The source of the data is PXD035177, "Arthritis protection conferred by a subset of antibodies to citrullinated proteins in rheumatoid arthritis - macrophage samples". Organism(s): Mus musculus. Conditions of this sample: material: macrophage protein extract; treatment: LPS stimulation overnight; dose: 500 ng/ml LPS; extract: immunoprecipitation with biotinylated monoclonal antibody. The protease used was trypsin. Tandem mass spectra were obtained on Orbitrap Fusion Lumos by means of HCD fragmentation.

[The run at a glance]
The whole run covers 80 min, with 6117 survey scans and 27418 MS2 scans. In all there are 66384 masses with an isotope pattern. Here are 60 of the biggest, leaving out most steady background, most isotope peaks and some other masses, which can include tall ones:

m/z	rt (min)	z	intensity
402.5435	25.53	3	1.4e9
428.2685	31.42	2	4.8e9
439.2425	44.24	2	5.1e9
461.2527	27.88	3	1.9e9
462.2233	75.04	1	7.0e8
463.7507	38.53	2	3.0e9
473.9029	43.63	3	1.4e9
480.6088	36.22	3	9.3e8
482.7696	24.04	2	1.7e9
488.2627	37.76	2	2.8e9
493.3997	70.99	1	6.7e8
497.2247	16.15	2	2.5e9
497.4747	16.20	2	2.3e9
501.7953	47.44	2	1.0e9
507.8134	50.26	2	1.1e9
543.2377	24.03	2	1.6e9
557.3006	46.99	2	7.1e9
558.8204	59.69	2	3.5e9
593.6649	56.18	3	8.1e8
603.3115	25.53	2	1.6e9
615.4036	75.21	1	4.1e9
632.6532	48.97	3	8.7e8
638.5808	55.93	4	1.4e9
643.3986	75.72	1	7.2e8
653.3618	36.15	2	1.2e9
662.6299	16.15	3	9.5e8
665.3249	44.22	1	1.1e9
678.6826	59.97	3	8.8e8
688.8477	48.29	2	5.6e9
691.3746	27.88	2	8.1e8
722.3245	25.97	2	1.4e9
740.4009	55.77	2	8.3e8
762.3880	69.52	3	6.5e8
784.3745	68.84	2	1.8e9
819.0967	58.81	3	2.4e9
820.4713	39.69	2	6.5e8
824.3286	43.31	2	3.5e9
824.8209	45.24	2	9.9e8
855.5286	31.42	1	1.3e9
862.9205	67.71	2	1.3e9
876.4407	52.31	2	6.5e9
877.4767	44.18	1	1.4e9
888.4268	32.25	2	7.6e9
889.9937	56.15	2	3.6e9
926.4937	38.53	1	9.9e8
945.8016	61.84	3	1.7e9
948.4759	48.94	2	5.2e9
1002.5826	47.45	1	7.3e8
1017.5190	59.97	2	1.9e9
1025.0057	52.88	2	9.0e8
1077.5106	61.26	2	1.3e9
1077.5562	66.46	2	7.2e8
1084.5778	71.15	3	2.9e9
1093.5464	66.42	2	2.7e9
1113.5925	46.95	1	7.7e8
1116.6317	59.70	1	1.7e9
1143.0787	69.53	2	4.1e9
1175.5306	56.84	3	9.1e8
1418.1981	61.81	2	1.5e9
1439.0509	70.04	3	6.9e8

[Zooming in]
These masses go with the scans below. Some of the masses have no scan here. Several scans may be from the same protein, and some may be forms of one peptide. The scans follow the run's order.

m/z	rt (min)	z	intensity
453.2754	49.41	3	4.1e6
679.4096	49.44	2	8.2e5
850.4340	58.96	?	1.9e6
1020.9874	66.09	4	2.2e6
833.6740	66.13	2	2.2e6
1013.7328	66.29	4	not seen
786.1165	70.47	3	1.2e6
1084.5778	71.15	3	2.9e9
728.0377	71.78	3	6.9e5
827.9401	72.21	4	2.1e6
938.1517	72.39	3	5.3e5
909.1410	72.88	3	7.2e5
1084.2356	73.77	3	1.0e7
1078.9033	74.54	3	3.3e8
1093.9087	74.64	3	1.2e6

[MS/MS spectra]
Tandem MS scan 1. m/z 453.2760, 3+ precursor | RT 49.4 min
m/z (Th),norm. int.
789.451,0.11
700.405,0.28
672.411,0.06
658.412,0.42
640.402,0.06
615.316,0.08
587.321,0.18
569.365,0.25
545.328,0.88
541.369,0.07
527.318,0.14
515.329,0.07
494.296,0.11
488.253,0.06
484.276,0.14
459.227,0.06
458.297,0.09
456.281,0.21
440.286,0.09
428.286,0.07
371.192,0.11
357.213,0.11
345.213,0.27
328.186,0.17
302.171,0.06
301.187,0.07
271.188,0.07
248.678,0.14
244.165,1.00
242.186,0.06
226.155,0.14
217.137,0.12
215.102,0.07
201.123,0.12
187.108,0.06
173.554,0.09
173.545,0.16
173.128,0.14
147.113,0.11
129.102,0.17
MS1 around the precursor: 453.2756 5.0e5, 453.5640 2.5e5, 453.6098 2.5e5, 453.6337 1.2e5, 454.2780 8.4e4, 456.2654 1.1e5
Candidate: IKDVLMISLTPK
Probability correct: 99%
Protein: Immunoglobulin heavy constant gamma 2B (Ighg2b, P01867)
Fragment assignments:
129.10: y_1-H2O
147.11: y_1
173.13: int. IS-CO
187.11: int. DV-CO
201.12: int. IS
215.10: int. DV
226.16: y_2-H2O
242.19: b_2
244.17: y_2
302.17: int. SLT
328.19: y_3-NH3
345.21: y_3
357.21: b_3
428.29: a_4
440.29: y_4-H2O
456.28: b_4
458.30: y_4
459.23: int. DVLM
527.32: y_5-H2O
541.37: a_5
545.33: y_5
569.37: b_5
640.40: y_6-H2O
658.41: y_6
672.41: a_6
700.41: b_6
789.45: y_7

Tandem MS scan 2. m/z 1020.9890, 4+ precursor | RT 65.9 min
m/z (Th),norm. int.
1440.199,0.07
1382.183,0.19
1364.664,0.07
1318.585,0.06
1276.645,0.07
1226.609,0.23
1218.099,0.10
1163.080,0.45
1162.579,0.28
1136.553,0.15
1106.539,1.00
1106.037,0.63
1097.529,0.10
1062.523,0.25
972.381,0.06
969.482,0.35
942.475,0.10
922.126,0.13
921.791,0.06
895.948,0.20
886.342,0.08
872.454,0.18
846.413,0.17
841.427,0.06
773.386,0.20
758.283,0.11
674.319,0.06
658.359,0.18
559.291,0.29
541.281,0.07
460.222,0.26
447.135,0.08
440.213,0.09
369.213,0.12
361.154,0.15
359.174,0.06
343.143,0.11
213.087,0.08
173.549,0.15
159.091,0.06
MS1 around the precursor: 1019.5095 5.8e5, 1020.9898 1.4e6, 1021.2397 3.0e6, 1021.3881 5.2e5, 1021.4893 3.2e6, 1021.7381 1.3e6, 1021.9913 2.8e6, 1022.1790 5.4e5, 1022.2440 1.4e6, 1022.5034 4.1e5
Candidate: VTC[+57.0215]VVVDVSEDDPDVQISWFVNNVEVH[+57.0215]TAQTQTHR
Probability correct: 90%
Protein: Immunoglobulin heavy constant gamma 2B (Ighg2b, P01867) (or a close relative)
Fragment assignments:
159.09: imm W
213.09: int. DP
343.14: b_3-H2O
359.17: int. C[+57.0215]VV
361.15: b_3
440.21: int. PDVQ
447.14: int. SEDD
460.22: b_4
541.28: y_4
559.29: b_5
658.36: b_6
674.32: y_11-NH3 2+
773.39: b_7
841.43: y_7
846.41: y_14 2+
872.45: b_8
895.95: y_15 2+
921.79: y_23 3+
922.13: y_23 3+ iso1
942.48: y_8
969.48: y_16 2+
1062.52: y_17 2+
1097.53: y_18-NH3 2+
1106.04: y_18 2+
1106.54: y_18 2+ iso1
1136.55: y_9
1162.58: y_19 2+
1163.08: y_19 2+ iso1
1218.10: y_20-NH3 2+
1226.61: y_20 2+
1318.59: b_12
1364.66: y_11
1382.18: y_23 2+

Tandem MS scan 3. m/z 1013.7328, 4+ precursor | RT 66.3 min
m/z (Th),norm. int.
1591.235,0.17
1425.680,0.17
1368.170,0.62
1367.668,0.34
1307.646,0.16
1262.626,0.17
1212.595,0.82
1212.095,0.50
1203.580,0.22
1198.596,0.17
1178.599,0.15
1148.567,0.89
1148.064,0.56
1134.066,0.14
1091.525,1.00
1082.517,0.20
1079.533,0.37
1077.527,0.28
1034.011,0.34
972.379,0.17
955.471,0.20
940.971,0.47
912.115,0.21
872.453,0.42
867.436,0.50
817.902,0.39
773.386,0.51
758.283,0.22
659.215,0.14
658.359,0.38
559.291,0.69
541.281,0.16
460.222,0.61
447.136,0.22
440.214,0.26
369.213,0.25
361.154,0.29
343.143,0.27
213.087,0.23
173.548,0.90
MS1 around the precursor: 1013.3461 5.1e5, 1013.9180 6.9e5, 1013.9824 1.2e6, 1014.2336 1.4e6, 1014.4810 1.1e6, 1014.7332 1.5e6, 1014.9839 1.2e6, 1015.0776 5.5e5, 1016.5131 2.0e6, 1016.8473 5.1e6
Against scan 2, the neutral mass is about 29.02 Da lighter. The peaks in common include that scan's b_3, b_4, b_5, b_6, b_7, b_8 and y_4. Moved by the same mass, divided by the ion's charge: that scan's y_18 2+ to 1091.53, y_19 2+ to 1148.06, y_20 2+ to 1212.10, y_23 2+ to 1367.67, y_23 3+ to 912.12.
Candidate: VTC[+57.0215]VVVDVSEDDPDVQIS[+27.9949]WFVNNVEVHTAQTQTHR
Probability correct: 85%
Protein: Immunoglobulin heavy constant gamma 2B (Ighg2b, P01867) (or a close relative)
Fragment assignments:
213.09: int. DP
343.14: b_3-H2O
361.15: b_3
440.21: int. PDVQ
447.14: int. SEDD
460.22: b_4
541.28: y_4
559.29: b_5
658.36: b_6
773.39: b_7
817.90: y_14 2+
867.44: y_15 2+
872.45: b_8
912.12: y_23 3+
940.97: y_16 2+
1034.01: y_17 2+
1079.53: y_9
1082.52: y_18-H2O 2+
1091.53: y_18 2+
1148.06: y_19 2+
1148.57: y_19 2+ iso1
1178.60: y_10
1203.58: y_20-NH3 2+
1212.10: y_20 2+
1212.60: y_20 2+ iso1
1307.65: y_11
1367.67: y_23 2+
1368.17: y_23 2+ iso1

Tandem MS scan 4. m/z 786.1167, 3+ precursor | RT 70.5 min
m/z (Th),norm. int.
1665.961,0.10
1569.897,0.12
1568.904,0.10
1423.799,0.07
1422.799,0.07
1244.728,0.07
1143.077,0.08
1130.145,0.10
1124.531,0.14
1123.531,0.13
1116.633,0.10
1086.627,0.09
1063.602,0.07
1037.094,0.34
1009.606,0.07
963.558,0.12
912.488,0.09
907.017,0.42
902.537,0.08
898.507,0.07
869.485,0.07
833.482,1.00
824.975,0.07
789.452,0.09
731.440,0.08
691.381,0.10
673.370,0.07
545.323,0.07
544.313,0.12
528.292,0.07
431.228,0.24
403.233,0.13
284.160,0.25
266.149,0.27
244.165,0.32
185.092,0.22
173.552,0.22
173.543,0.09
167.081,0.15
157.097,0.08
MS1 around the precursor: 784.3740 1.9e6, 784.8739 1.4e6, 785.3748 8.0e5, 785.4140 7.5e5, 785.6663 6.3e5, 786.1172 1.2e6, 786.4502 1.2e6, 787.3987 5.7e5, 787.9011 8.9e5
Compared with scan 1, this peptide measures about 998.52 Da heavier. Shared peaks include that scan's y_2, y_5 and y_7.
Candidate: PSVFIFPPNIKDVLMISLTPK
Probability correct: 99%
Protein: Immunoglobulin heavy constant gamma 2B (Ighg2b, P01867)
Fragment assignments:
157.10: a_2
167.08: b_2-H2O
185.09: b_2
244.17: y_2
266.15: b_3-H2O
284.16: b_3
403.23: a_4
431.23: b_4
544.31: b_5
545.32: y_5
673.37: b_6-H2O
691.38: b_6
789.45: y_7
824.98: y_15-NH3 2+
833.48: y_15 2+
898.51: y_16-NH3 2+
902.54: y_8
907.02: y_16 2+
963.56: y_17 2+
1037.09: y_18 2+
1086.63: y_19 2+
1116.63: y_10
1130.15: y_20 2+
1244.73: y_11
1568.90: y_14
1569.90: y_14 iso1
1665.96: y_15

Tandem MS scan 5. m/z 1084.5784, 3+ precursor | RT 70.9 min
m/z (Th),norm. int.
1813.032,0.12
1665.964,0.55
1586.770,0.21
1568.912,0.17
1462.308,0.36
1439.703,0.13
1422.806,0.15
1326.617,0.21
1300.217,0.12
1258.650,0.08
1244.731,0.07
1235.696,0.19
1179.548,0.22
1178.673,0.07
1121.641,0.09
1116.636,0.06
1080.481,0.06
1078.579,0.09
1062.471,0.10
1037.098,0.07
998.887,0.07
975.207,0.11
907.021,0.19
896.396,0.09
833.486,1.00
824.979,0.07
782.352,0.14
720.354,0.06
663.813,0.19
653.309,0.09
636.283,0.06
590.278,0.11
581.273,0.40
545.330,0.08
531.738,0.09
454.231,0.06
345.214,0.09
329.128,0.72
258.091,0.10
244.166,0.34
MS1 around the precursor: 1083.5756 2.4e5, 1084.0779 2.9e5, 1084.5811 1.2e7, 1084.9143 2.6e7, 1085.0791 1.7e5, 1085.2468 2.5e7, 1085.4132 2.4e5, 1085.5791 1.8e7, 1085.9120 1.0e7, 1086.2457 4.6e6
Candidate: PC[+57.0215]APNLEGGPSVFIFPPNIKDVLMISLTPK
Probability correct: 40%
Next best: C[+57.0215]PAPNLEGGPSVFIFPPNIKDVLMISLTPK (prob. 35%)
Fragment assignments, taking the likeliest candidate:
244.17: y_2
258.09: b_2
329.13: b_3
345.21: y_3
454.23: int. PNLE
545.33: y_5
636.28: b_6-NH3
653.31: b_6
782.35: b_7
824.98: y_15-NH3 2+
833.49: y_15 2+
896.40: b_9
907.02: y_16 2+
975.21: y_27 3+
998.89: y_28 3+
1037.10: y_18 2+
1062.47: b_11-H2O
1078.58: p-H2O 3+
1080.48: b_11
1116.64: y_10
1121.64: y_20-NH3 2+
1178.67: y_21 2+
1179.55: b_12
1235.70: y_23 2+
1244.73: y_11
1300.22: y_24 2+
1326.62: b_13
1439.70: b_14
1462.31: y_27 2+
1568.91: y_14
1586.77: b_15
1665.96: y_15
1813.03: y_16

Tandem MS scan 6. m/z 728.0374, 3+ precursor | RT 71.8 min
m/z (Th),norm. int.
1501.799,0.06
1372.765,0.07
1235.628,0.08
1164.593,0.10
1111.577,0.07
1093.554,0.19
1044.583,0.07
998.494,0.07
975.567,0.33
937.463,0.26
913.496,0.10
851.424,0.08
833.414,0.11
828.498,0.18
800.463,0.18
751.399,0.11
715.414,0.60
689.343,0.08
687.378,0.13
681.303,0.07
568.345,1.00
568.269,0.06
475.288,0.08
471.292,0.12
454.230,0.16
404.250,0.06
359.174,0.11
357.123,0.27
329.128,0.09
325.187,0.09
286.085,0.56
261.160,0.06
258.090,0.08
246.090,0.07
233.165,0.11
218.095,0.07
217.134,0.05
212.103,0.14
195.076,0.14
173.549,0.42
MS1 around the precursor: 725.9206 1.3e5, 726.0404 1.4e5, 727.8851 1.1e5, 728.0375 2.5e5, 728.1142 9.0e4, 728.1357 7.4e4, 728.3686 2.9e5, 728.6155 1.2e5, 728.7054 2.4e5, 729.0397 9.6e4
Candidate: [+27.9949]-C[+57.0215]PAPNLEGGPSVFIFPPNIK
Probability correct: 35%
Protein: Immunoglobulin heavy constant gamma 2B (Ighg2b, P01867), if the peptide is right
Fragment assignments:
212.10: int. PN
233.17: int. FI-CO
258.09: a_2
261.16: int. FI
286.09: b_2
325.19: int. PNL
329.13: a_3
357.12: b_3
454.23: int. PNLE
471.29: y_4
568.27: int. PNLEGG
568.35: y_5
681.30: b_6
715.41: y_6
751.40: y_14 2+
828.50: y_7
913.50: y_17 2+
975.57: y_8
1372.77: y_13
1501.80: y_14

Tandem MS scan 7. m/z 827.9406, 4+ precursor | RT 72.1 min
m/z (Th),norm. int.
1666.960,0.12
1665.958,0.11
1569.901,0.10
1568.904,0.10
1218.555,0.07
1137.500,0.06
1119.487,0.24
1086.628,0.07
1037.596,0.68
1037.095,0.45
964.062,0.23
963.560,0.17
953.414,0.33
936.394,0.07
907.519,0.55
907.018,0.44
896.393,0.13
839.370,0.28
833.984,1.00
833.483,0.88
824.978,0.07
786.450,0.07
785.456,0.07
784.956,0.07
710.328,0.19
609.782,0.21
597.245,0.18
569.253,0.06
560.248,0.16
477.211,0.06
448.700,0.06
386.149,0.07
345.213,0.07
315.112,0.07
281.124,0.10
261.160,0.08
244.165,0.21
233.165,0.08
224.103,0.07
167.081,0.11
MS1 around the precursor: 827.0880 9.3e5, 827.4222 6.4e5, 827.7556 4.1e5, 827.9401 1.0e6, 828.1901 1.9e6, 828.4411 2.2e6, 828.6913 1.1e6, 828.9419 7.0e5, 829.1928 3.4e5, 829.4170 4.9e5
Compared with scan 4, the neutral mass is about 952.41 Da heavier. The peaks in common include that scan's y_2, y_14, y_15, y_15 2+, y_16 2+, y_17 2+, y_18 2+ and y_19 2+. Moved by the same mass: that scan's b_2 to 1137.50 (b_11 here).
Candidate: [+57.0215]-C[+57.0215]PAPNLEGGPSVFIFPPNIKDVLMISLTPK
Probability correct: 70%
Protein: Immunoglobulin heavy constant gamma 2B (Ighg2b, P01867), if the peptide is right
Fragment assignments:
233.17: int. FI-CO
244.17: y_2
261.16: int. FI
315.11: b_2
345.21: y_3
386.15: b_3
569.25: a_5
597.25: b_5
710.33: b_6
784.96: y_14 2+
785.46: y_14 2+ iso1
824.98: y_15-NH3 2+
833.48: y_15 2+
833.98: y_15 2+ iso1
839.37: b_7
896.39: b_8
907.02: y_16 2+
907.52: y_16 2+ iso1
936.39: b_9-NH3
953.41: b_9
963.56: y_17 2+
964.06: y_17 2+ iso1
1037.10: y_18 2+
1037.60: y_18 2+ iso1
1086.63: y_19 2+
1119.49: b_11-H2O
1137.50: b_11
1218.56: b_12-H2O
1568.90: y_14
1569.90: y_14 iso1
1665.96: y_15
1666.96: y_15 iso1

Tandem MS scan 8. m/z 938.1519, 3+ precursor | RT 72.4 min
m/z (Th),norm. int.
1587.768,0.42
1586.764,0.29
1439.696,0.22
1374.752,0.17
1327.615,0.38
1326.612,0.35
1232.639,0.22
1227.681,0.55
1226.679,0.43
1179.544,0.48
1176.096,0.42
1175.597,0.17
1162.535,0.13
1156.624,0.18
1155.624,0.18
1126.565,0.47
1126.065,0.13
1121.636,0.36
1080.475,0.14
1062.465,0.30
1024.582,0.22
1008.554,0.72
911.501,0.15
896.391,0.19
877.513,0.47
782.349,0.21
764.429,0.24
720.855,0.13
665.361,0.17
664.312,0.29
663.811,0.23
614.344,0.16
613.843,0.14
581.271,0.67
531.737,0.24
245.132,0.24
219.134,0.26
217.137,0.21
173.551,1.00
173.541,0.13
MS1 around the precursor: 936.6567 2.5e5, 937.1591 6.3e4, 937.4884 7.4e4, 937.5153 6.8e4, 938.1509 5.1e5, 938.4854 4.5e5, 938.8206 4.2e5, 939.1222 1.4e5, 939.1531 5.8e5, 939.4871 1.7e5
Candidate: C[+57.0215]PAPNLEGGPSVFIFPPNIKDVLMIS
Probability correct: 90%
Protein: Immunoglobulin heavy constant gamma 2B (Ighg2b, P01867)
Fragment assignments:
219.13: y_2
613.84: y_11 2+
614.34: y_11 2+ iso1
665.36: int. PPNIKD
782.35: b_7
896.39: b_9
1062.47: b_11-H2O
1080.48: b_11
1126.07: b_21 2+
1175.60: b_22 2+
1176.10: b_22 2+ iso1
1179.54: b_12
1226.68: y_11
1227.68: y_11 iso1
1326.61: b_13
1327.62: b_13 iso1
1439.70: b_14
1586.76: b_15
1587.77: b_15 iso1

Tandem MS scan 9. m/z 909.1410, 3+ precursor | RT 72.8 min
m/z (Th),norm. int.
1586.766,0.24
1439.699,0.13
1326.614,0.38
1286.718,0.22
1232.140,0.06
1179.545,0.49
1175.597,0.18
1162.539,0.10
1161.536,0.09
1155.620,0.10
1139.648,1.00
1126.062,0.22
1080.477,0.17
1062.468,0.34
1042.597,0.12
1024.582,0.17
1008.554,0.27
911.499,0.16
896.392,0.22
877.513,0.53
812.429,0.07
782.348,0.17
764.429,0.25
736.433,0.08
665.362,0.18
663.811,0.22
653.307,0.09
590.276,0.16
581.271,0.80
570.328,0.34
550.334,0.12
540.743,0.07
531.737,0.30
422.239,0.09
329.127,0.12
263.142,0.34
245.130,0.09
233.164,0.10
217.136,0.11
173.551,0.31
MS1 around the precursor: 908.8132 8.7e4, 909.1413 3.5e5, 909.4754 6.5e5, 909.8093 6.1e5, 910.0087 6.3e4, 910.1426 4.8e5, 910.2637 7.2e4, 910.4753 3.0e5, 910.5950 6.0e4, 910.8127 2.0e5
Compared with scan 8, the neutral mass is about 87.03 Da lighter. The peaks in common include that scan's b_9, b_11, b_12, b_13, b_14, b_15, b_21 2+ and b_22 2+. Moved by the same mass, divided by the ion's charge: that scan's y_11 to 1139.65 (y_10 here), y_11 2+ to 570.33 (y_10 2+ here).
Candidate: C[+57.0215]PAPNLEGGPSVFIFPPNIKDVLMI
Probability correct: 65%
Next best: PC[+57.0215]APNLEGGPSVFIFPPNIKDVLMI (prob. 35%)
Protein: Immunoglobulin heavy constant gamma 2B (Ighg2b, P01867), if the peptide is right
Fragment assignments, taking the likeliest candidate:
245.13: y_2-H2O
263.14: y_2
329.13: b_3
422.24: int. PPNI
550.33: int. PPNIK
570.33: y_10 2+
653.31: b_6
665.36: int. PPNIKD
782.35: b_7
896.39: b_9
1024.58: y_9-H2O
1042.60: y_9
1062.47: b_11-H2O
1080.48: b_11
1126.06: b_21 2+
1139.65: y_10
1161.54: b_12-H2O
1162.54: b_12-H2O iso1
1175.60: b_22 2+
1179.55: b_12
1232.14: b_23 2+
1286.72: y_11
1326.61: b_13
1439.70: b_14
1586.77: b_15

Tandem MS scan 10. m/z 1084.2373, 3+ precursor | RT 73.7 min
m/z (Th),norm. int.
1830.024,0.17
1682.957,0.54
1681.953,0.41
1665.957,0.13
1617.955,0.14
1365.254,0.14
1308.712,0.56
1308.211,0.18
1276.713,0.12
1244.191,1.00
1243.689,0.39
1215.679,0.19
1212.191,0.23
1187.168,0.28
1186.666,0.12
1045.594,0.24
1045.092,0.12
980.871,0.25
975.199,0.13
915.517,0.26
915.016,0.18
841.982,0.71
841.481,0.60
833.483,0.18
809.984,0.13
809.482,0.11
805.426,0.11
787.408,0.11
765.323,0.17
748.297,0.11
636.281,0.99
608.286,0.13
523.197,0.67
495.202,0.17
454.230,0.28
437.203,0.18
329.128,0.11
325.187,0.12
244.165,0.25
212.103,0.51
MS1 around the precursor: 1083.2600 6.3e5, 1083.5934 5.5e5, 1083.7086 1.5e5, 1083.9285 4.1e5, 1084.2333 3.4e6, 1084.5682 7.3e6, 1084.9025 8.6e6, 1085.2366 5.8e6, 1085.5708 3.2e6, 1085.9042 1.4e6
Candidate: C[+39.9949]PAPNLEGGPSVFIFPPNIKDVLM[+15.9949]ISLTPK
Probability correct: 35%
Protein: Immunoglobulin heavy constant gamma 2B (Ighg2b, P01867), if the peptide is right
Fragment assignments:
212.10: int. GGP
244.17: y_2
325.19: int. PNL
454.23: int. PNLE
495.20: a_5
523.20: b_5
608.29: a_6
636.28: b_6
748.30: b_7-NH3
765.32: b_7
809.48: y_15-CH4SO 2+
809.98: y_15-CH4SO 2+ iso1
841.48: y_15 2+
841.98: y_15 2+ iso1
915.02: y_16 2+
915.52: y_16 2+ iso1
1045.09: y_18 2+
1045.59: y_18 2+ iso1
1186.67: y_21 2+
1187.17: y_21 2+ iso1
1243.69: y_23 2+
1244.19: y_23 2+ iso1
1308.21: y_24 2+
1308.71: y_24 2+ iso1
1617.96: y_15-CH4SO
1681.95: y_15
1682.96: y_15 iso1

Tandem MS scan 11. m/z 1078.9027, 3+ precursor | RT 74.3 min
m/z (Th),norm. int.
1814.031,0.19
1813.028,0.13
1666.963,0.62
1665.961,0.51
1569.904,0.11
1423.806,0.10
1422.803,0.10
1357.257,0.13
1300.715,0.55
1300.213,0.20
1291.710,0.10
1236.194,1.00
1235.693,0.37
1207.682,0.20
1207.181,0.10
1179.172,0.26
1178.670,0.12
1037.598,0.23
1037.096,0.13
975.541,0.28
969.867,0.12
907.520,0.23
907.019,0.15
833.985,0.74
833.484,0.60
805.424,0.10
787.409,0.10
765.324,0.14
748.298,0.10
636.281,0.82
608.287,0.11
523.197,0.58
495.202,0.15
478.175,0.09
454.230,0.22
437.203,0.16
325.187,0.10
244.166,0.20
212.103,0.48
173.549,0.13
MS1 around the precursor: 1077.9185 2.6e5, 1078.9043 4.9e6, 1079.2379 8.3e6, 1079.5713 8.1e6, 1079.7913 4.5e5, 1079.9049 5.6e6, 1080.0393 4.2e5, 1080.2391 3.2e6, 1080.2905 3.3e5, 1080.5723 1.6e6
Candidate: C[+39.9949]PAPNLEGGPSVFIFPPNIKDVLMISLTPK
Probability correct: 35%
Protein: Immunoglobulin heavy constant gamma 2B (Ighg2b, P01867), if the peptide is right
Fragment assignments:
212.10: int. GGP
244.17: y_2
325.19: int. PNL
454.23: int. PNLE
495.20: a_5
523.20: b_5
608.29: a_6
636.28: b_6
748.30: b_7-NH3
765.32: b_7
833.48: y_15 2+
833.99: y_15 2+ iso1
907.02: y_16 2+
907.52: y_16 2+ iso1
1037.10: y_18 2+
1037.60: y_18 2+ iso1
1178.67: y_21 2+
1179.17: y_21 2+ iso1
1207.18: y_22 2+
1207.68: y_22 2+ iso1
1235.69: y_23 2+
1236.19: y_23 2+ iso1
1291.71: y_24-NH3 2+
1300.21: y_24 2+
1300.72: y_24 2+ iso1
1665.96: y_15
1666.96: y_15 iso1
1813.03: y_16
1814.03: y_16 iso1

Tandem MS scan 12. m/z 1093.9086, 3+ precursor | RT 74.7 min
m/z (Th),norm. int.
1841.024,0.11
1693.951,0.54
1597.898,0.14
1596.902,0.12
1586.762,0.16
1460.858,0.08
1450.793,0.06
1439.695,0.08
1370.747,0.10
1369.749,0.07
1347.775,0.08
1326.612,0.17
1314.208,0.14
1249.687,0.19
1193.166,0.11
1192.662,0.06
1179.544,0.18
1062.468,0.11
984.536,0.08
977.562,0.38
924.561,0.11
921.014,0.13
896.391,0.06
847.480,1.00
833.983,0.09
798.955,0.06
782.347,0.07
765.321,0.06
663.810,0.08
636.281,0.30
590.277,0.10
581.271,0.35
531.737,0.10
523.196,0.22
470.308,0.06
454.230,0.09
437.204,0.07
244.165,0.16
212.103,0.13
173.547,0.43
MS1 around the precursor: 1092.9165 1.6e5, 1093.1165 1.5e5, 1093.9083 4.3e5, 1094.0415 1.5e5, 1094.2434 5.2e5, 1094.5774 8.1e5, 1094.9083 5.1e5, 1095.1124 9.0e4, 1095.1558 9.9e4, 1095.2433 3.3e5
Candidate: C[+57.0215]PAPNLEGGPSVFIFPPNIKDVLMIS[+27.9949]LTPK
Probability correct: 25%
Next best: C[+57.0215]PAPNLEGGPSVFIFPPNIKDVLMISLT[+27.9949]PK (prob. 15%)
Protein: Immunoglobulin heavy constant gamma 2B (Ighg2b, P01867), if the peptide is right
Fragment assignments, taking the likeliest candidate:
212.10: int. PN
244.17: y_2
454.23: int. PNLE
523.20: b_5-NH3
636.28: b_6-NH3
765.32: b_7-NH3
782.35: b_7
798.96: y_14 2+
847.48: y_15 2+
896.39: b_9
921.01: y_16 2+
977.56: y_17 2+
984.54: y_27 3+
1062.47: b_11-H2O
1179.54: b_12
1192.66: y_21 2+
1193.17: y_21 2+ iso1
1249.69: y_23 2+
1314.21: y_24 2+
1326.61: b_13
1370.75: y_25 2+
1439.70: b_14
1586.76: b_15
1596.90: y_14
1597.90: y_14 iso1
1693.95: y_15
1841.02: y_16

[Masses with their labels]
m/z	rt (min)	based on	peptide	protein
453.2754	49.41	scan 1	IKDVLMISLTPK	Ighg2b
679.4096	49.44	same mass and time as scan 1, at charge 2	IKDVLMISLTPK	Ighg2b
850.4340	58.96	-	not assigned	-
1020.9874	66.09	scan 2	VTC[+57.0215]VVVDVSEDDPDVQISWFVNNVEVH[+57.0215]TAQTQTHR	Ighg2b (or a close relative)
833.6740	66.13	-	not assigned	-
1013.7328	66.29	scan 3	VTC[+57.0215]VVVDVSEDDPDVQIS[+27.9949]WFVNNVEVHTAQTQTHR	Ighg2b (or a close relative)
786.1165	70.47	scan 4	PSVFIFPPNIKDVLMISLTPK	Ighg2b
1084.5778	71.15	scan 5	PC[+57.0215]APNLEGGPSVFIFPPNIKDVLMISLTPK (only a guess)	-
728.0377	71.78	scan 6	[+27.9949]-C[+57.0215]PAPNLEGGPSVFIFPPNIK (only a guess)	Ighg2b, if the peptide is right
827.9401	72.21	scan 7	[+57.0215]-C[+57.0215]PAPNLEGGPSVFIFPPNIKDVLMISLTPK (uncertain)	Ighg2b, if the peptide is right
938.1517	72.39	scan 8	C[+57.0215]PAPNLEGGPSVFIFPPNIKDVLMIS	Ighg2b
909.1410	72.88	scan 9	C[+57.0215]PAPNLEGGPSVFIFPPNIKDVLMI (uncertain)	Ighg2b, if the peptide is right
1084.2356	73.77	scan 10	C[+39.9949]PAPNLEGGPSVFIFPPNIKDVLM[+15.9949]ISLTPK (only a guess)	Ighg2b, if the peptide is right
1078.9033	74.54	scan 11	C[+39.9949]PAPNLEGGPSVFIFPPNIKDVLMISLTPK (only a guess)	Ighg2b, if the peptide is right
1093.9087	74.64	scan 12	C[+57.0215]PAPNLEGGPSVFIFPPNIKDVLMIS[+27.9949]LTPK (only a guess)	Ighg2b, if the peptide is right

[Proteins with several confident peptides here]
- Scans 1, 2, 3, 4 and 8: 4 peptides of Immunoglobulin heavy constant gamma 2B (Ighg2b, P01867). These scans cover residues 117-181 of its 404 residues. 1 of the peptides could also come from a close relative. Scans 6, 7, 9, 10, 11 and 12 may belong here too.